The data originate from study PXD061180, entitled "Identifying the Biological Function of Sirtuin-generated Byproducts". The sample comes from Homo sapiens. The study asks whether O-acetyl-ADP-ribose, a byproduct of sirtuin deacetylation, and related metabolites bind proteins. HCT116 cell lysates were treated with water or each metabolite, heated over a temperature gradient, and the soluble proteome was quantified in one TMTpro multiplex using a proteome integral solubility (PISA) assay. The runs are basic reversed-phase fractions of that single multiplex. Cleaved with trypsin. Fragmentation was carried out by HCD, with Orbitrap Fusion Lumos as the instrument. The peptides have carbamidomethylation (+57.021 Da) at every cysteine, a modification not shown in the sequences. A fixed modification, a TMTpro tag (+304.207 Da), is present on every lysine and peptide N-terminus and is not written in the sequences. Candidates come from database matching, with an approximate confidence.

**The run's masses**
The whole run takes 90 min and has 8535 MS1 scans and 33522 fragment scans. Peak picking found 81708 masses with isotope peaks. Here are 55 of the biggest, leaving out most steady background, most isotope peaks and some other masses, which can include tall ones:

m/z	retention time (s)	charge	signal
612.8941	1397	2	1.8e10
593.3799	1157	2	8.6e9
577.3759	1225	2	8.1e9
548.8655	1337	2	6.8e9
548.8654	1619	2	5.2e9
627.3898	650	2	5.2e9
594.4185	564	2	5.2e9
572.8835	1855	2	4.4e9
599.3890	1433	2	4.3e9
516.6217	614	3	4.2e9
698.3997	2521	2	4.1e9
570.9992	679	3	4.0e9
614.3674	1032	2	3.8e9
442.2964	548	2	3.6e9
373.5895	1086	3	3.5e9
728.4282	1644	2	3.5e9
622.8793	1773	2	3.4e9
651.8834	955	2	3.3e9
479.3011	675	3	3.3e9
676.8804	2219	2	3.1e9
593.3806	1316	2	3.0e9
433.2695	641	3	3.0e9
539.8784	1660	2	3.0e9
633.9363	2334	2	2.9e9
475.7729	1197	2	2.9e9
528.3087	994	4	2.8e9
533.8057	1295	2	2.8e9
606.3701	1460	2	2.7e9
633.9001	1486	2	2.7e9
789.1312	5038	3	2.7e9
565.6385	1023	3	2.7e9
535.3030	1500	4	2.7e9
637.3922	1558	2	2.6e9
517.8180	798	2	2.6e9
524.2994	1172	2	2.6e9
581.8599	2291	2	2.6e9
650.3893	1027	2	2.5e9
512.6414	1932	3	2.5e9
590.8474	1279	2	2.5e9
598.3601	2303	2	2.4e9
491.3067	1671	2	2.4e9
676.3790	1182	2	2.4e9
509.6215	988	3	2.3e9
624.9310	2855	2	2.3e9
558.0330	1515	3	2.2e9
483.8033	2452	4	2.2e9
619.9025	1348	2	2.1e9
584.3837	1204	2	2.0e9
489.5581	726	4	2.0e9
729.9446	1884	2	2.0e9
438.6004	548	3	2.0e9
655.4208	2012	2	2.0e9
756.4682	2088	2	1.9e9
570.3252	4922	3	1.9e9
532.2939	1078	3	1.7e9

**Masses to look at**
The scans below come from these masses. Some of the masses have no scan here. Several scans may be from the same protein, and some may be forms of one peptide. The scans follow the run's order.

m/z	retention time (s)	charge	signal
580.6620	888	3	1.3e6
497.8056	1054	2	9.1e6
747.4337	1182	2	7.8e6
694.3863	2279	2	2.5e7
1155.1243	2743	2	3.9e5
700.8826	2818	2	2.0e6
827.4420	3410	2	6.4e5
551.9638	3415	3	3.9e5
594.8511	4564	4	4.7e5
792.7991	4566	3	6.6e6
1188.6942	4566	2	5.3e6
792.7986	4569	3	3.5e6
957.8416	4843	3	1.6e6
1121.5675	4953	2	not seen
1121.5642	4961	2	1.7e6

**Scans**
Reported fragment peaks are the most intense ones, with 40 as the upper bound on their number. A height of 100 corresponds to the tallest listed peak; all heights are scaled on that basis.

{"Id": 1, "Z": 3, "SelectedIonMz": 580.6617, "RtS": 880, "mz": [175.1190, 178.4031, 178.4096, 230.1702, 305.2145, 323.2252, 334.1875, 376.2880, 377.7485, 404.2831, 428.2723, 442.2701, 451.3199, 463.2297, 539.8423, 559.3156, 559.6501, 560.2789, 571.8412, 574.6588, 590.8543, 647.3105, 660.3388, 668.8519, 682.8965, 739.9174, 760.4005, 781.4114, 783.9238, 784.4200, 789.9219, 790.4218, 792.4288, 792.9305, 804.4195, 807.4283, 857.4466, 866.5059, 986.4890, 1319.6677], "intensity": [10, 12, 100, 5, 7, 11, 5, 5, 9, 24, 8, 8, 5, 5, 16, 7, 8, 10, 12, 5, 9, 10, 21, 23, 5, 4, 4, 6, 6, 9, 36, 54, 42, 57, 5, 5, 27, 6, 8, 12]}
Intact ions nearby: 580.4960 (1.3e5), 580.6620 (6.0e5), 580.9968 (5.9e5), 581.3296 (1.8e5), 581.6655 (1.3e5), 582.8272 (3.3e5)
Fragment matches: 175.12 [y1], 463.23 [y4], 560.28 [y5], 647.31 [y6], 760.40 [y7], 857.45 [y8], 986.49 [y9], 668.85 [y12++], 404.28 [b1], 377.75 [b4++], 442.27 [b5++], 590.85 [b8++], 682.90 [b10++], 739.92 [b11++], 1319.67 [y12-NH3], 660.34 [y12-NH3++], 866.51 [b5-NH3], 376.29 [a1], 574.66 [precursor-H2O+++], 305.21 [cleaved tag]
Top candidate: VPPREPLSPSNSR, probability 99%
Source protein: ERBB receptor feedback inhibitor 1 (ERRFI1, Q9UJM3)

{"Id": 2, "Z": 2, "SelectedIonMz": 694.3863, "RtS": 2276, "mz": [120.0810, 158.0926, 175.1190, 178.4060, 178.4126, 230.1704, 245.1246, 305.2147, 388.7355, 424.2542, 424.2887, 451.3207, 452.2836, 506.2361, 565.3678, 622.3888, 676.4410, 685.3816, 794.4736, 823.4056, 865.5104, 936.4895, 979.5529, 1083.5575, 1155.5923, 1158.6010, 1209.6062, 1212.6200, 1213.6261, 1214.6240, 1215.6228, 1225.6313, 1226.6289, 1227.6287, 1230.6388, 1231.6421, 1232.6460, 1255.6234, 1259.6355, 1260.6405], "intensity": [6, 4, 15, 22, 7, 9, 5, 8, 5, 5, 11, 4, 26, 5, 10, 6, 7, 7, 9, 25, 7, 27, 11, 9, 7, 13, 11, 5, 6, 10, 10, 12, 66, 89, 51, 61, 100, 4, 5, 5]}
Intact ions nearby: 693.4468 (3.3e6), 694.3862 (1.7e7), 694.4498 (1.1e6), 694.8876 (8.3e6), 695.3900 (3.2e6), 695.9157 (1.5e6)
Fragment matches: 175.12 [y1], 823.41 [y8], 936.49 [y9], 452.28 [b1], 565.37 [b2], 622.39 [b3], 794.47 [b5], 865.51 [b6], 979.55 [b7], 158.09 [y1-NH3], 245.12 [y2-NH3], 506.24 [y4-NH3], 424.29 [a1], 685.38 [precursor-H2O++], 120.08 [imm(F)], 305.21 [cleaved tag]
Top candidate: FIGATANFSR, probability 99%
Source protein: Ribonuclease H2 subunit C (RNASEH2C, Q8TDP1)

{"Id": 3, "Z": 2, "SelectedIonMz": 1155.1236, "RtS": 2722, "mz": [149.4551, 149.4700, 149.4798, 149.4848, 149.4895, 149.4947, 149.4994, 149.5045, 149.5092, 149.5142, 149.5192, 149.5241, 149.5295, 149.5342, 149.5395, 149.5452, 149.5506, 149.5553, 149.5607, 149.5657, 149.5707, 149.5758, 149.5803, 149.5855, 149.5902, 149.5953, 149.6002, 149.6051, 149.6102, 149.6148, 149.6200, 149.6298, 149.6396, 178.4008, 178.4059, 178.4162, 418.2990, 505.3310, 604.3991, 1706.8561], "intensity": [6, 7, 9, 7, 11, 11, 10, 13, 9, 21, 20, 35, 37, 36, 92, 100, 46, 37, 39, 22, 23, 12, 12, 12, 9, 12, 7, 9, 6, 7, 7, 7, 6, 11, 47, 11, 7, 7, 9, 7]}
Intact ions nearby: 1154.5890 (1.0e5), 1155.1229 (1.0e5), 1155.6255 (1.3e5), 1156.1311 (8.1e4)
Fragment matches: nothing assigned
Top candidate: unassigned

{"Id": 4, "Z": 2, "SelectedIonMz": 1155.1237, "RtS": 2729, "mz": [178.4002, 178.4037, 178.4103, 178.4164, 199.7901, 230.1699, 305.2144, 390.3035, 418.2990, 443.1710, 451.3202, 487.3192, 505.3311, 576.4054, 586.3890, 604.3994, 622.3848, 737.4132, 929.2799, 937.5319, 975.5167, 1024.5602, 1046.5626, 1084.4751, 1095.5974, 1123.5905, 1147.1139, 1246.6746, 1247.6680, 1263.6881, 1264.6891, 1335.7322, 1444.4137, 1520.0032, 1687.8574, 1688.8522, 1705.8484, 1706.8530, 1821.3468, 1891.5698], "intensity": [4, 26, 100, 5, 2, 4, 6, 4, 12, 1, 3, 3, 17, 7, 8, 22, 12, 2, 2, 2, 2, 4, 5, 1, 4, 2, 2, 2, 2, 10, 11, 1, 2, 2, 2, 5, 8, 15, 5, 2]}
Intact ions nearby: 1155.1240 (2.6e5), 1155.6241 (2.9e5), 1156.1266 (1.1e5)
Fragment matches: 451.32 [y1], 622.38 [y3], 737.41 [y4], 937.53 [y6], 1024.56 [y7], 1095.60 [y8], 1263.69 [y10], 1705.85 [y14], 418.30 [b1], 505.33 [b2], 604.40 [b3], 1046.56 [b7], 1687.86 [b14], 487.32 [b2-H2O], 586.39 [b3-H2O], 390.30 [a1], 576.41 [a3], 443.17 [internal PNCA], 305.21 [cleaved tag], 1264.69 [y10 M+1], 1706.85 [y14 M+1]
Top candidate: ISVPNCAPAASSLDGNK, probability 99%
Source protein: A-kinase anchor protein 13 (AKAP13, Q12802)

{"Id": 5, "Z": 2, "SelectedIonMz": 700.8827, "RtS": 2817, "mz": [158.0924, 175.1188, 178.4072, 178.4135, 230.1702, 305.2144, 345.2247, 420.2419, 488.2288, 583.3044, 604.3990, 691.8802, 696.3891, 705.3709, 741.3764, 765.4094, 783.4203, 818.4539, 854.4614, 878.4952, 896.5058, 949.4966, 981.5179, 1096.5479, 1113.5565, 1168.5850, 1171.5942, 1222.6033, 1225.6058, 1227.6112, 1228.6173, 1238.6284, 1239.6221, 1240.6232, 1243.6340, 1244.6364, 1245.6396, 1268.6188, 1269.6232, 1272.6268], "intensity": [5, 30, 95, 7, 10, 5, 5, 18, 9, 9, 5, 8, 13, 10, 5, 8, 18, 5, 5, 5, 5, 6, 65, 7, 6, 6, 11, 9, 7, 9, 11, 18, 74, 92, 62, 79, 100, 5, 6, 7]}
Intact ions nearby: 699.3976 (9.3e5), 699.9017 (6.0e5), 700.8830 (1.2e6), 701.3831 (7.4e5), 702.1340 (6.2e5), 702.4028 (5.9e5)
Fragment matches: 175.12 [y1], 345.22 [y3], 705.37 [y6], 818.45 [y7], 981.52 [y8], 420.24 [b1], 583.30 [b2], 696.39 [b3], 783.42 [b4], 896.51 [b5], 1113.56 [b7], 158.09 [y1-NH3], 488.23 [y4-NH3], 765.41 [b4-H2O], 878.50 [b5-H2O], 691.88 [precursor-H2O++], 305.21 [cleaved tag]
Top candidate: DYISICGLR, probability 99%
Source protein: Phospholipase D2 (PLD2, O14939)

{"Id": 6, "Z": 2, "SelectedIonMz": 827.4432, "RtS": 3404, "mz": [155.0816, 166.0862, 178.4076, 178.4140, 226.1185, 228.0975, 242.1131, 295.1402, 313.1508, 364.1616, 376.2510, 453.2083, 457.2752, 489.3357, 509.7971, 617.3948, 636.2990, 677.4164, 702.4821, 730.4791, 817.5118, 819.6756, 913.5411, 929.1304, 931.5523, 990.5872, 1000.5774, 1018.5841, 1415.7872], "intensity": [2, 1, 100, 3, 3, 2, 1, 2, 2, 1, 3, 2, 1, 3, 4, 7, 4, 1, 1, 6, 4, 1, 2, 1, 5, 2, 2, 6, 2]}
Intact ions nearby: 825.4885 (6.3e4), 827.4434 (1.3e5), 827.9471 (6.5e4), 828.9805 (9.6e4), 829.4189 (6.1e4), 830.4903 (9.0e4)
Fragment matches: 166.09 [y1], 636.30 [y7], 376.25 [b1], 489.34 [b2], 617.39 [b3], 730.48 [b4], 817.51 [b5], 931.55 [b6], 1018.58 [b7], 913.54 [b6-H2O], 1000.58 [b7-H2O], 702.48 [a4], 990.59 [a7], 226.12 [internal PGA], 242.11 [internal SPG], 313.15 [internal SPGA]
Top candidate: ALQLSNSPGASSAF, probability 99%
Source protein: A-kinase anchor protein 13 (AKAP13, Q12802)

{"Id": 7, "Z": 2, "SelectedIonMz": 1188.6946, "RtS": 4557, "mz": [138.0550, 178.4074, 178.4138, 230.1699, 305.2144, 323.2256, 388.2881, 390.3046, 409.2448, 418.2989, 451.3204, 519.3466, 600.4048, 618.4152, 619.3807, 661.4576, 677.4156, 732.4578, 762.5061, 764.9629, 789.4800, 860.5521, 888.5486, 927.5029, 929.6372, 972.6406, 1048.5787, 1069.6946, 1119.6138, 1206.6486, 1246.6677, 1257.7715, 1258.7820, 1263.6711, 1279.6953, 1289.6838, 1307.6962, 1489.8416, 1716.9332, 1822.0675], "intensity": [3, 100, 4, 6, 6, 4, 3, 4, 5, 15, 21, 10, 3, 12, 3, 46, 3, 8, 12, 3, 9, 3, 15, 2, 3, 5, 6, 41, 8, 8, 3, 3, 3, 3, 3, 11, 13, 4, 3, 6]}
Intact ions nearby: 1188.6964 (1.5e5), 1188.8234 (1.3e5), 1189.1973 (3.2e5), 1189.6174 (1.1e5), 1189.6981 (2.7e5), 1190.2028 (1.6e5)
Fragment matches: 451.32 [y1], 661.46 [y3], 762.51 [y4], 972.64 [y6], 1069.69 [y7], 1257.77 [y9], 418.30 [b1], 519.35 [b2], 618.42 [b3], 732.46 [b4], 789.48 [b5], 888.55 [b6], 1048.58 [b7], 1119.61 [b8], 1206.65 [b9], 1307.70 [b10], 600.40 [b3-H2O], 1289.68 [b10-H2O], 390.30 [a1], 860.55 [a6], 1279.70 [a10], 409.24 [internal TPPL], 619.38 [internal PPLTPI], 305.21 [cleaved tag], 1258.78 [y9 M+1]
Top candidate: LTVNGVCASTPPLTPIK, probability 99%
Source protein: ERBB receptor feedback inhibitor 1 (ERRFI1, Q9UJM3)

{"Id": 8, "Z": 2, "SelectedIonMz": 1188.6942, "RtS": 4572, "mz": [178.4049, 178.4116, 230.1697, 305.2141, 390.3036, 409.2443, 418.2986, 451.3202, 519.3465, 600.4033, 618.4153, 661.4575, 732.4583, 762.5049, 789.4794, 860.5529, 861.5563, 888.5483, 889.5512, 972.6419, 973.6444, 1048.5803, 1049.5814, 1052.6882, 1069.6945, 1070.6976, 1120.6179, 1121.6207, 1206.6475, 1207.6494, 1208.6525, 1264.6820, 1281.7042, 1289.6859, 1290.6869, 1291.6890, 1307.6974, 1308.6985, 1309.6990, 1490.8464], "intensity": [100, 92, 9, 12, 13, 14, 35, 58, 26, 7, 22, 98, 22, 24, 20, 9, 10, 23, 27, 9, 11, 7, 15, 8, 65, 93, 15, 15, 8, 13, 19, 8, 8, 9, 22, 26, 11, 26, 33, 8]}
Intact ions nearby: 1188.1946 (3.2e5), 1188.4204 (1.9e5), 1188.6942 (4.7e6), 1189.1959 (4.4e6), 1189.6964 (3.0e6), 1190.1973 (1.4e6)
Same precursor as scan 7 and at about the same time. Recurring here: scan 7's b7, b9, b10, y1, y3, y4, y6 and y7.
Fragment matches: 451.32 [y1], 661.46 [y3], 762.50 [y4], 972.64 [y6], 1069.69 [y7], 418.30 [b1], 519.35 [b2], 618.42 [b3], 732.46 [b4], 789.48 [b5], 888.55 [b6], 1048.58 [b7], 1206.65 [b9], 1307.70 [b10], 600.40 [b3-H2O], 1289.69 [b10-H2O], 390.30 [a1], 860.55 [a6], 409.24 [internal TPPL], 305.21 [cleaved tag]
Top candidate: LTVNGVCASTPPLTPIK, probability 99%
Source protein: ERBB receptor feedback inhibitor 1 (ERRFI1, Q9UJM3)

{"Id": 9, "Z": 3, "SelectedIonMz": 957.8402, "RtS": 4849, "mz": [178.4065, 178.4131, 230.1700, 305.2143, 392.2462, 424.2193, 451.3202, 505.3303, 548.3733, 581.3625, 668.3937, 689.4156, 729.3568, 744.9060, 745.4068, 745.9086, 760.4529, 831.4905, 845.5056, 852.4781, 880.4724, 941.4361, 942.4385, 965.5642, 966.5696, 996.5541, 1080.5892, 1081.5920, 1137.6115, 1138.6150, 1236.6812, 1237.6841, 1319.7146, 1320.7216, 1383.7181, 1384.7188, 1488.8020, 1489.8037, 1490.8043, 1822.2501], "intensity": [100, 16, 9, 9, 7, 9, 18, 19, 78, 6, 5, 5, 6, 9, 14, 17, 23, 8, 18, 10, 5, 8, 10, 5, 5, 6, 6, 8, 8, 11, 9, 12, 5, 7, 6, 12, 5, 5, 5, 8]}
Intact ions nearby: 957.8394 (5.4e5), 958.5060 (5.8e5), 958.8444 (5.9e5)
Fragment matches: 451.32 [y1], 548.37 [y2], 760.45 [y4], 831.49 [y5], 1488.80 [y11], 744.91 [y11++], 392.25 [b1], 505.33 [b2], 689.42 [b4], 852.48 [b5], 965.56 [b6], 1080.59 [b7], 1137.61 [b8], 1236.68 [b9], 1383.72 [b10], 1319.71 [b10-CH4SO], 424.22 [internal PPTQ], 305.21 [cleaved tag], 745.41 [y11++ M+1], 745.91 [y11++ M+2], 966.57 [b6 M+1], 1138.62 [b8 M+1], 1237.68 [b9 M+1], 1320.72 [b10-CH4SO M+1], 1489.80 [y11 M+1], 1490.80 [y11 M+2]
Top candidate: SLPSYLN[Deamidated]GVM[Oxidation]PPTQSFAPDPK, probability 99%
Source protein: ERBB receptor feedback inhibitor 1 (ERRFI1, Q9UJM3)

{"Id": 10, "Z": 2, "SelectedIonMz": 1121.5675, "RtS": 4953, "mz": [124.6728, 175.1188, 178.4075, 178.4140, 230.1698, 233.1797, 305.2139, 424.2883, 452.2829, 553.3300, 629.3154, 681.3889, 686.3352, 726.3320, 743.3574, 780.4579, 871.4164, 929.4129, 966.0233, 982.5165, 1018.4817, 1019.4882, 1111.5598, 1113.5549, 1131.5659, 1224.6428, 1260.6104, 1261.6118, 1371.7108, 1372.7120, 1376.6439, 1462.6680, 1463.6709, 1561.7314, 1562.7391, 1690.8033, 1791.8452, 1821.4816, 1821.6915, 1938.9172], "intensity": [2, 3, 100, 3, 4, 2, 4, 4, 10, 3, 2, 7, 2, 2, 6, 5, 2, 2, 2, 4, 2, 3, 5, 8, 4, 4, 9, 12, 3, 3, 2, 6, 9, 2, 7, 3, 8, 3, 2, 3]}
Fragment matches: 175.12 [y1], 629.32 [y5], 686.34 [y6], 743.36 [y7], 871.42 [y8], 1018.48 [y9], 1131.57 [y10], 1260.61 [y11], 1462.67 [y13], 1561.73 [y14], 452.28 [b1], 553.33 [b2], 681.39 [b3], 780.46 [b4], 982.52 [b6], 1111.56 [b7], 1224.64 [b8], 1371.71 [b9], 726.33 [y7-NH3], 424.29 [a1], 305.21 [cleaved tag], 1261.61 [y11 M+1], 1372.71 [b9 M+1], 1463.67 [y13 M+1]
Top candidate: FTQVSDELFQGGPNWGR, probability 99%
Source protein: Isoform 3 of Bcl-2-like protein 2 (BCL2L2, Q92843-2) (or a close relative)

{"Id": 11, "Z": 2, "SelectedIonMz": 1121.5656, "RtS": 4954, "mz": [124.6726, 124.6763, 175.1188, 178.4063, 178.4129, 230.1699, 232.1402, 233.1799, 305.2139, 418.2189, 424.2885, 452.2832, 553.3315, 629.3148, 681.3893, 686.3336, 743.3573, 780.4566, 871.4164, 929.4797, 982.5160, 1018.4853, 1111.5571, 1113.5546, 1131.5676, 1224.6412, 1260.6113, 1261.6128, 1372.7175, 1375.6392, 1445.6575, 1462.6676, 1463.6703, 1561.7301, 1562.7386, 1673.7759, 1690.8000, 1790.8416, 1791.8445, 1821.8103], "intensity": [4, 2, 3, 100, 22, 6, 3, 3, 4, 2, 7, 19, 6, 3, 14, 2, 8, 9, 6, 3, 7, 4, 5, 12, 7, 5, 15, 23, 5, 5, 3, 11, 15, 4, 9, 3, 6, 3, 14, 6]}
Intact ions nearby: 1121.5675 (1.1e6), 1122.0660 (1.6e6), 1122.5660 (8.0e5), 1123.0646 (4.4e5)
Same precursor as scan 10 and at about the same time. The peaks in common include that scan's y6, y7, y8, y9, y10, y11, y13 and y14.
Fragment matches: 175.12 [y1], 232.14 [y2], 418.22 [y3], 629.31 [y5], 686.33 [y6], 743.36 [y7], 871.42 [y8], 1018.49 [y9], 1131.57 [y10], 1260.61 [y11], 1375.64 [y12], 1462.67 [y13], 1561.73 [y14], 1790.84 [y16], 452.28 [b1], 553.33 [b2], 681.39 [b3], 780.46 [b4], 982.52 [b6], 1111.56 [b7], 1224.64 [b8], 424.29 [a1], 305.21 [cleaved tag], 1463.67 [y13 M+1]
Top candidate: FTQVSDELFQGGPNWGR, probability 99%
Source protein: Isoform 3 of Bcl-2-like protein 2 (BCL2L2, Q92843-2) (or a close relative)

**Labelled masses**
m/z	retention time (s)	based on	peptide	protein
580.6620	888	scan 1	VPPREPLSPSNSR	ERRFI1
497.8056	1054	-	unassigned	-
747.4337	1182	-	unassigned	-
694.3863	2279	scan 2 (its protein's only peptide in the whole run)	FIGATANFSR	RNASEH2C (rests on one peptide)
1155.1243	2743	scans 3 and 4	ISVPNCAPAASSLDGNK	AKAP13
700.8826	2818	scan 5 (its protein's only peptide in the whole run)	DYISICGLR	PLD2 (rests on one peptide)
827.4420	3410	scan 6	ALQLSNSPGASSAF	AKAP13
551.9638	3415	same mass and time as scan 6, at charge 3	ALQLSNSPGASSAF	AKAP13
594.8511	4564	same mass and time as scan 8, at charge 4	LTVNGVCASTPPLTPIK	ERRFI1
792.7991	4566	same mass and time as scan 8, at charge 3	LTVNGVCASTPPLTPIK	ERRFI1
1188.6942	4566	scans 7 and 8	LTVNGVCASTPPLTPIK	ERRFI1
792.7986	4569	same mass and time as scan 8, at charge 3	LTVNGVCASTPPLTPIK	ERRFI1
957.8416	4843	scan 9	SLPSYLN[Deamidated]GVM[Oxidation]PPTQSFAPDPK	ERRFI1
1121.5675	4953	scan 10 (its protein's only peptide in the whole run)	FTQVSDELFQGGPNWGR	BCL2L2 (or a close relative) (rests on one peptide)
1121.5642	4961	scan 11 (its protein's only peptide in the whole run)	FTQVSDELFQGGPNWGR	BCL2L2 (or a close relative) (rests on one peptide)

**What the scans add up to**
- Scans 1, 7, 8 and 9: 3 peptides of ERBB receptor feedback inhibitor 1 (ERRFI1, Q9UJM3). These scans cover residues 118-134, 319-331 and 337-357 of its 462 residues.
- Scans 4 and 6: 2 peptides of A-kinase anchor protein 13 (AKAP13, Q12802). These scans cover residues 531-547 and 977-990 of its 2813 residues.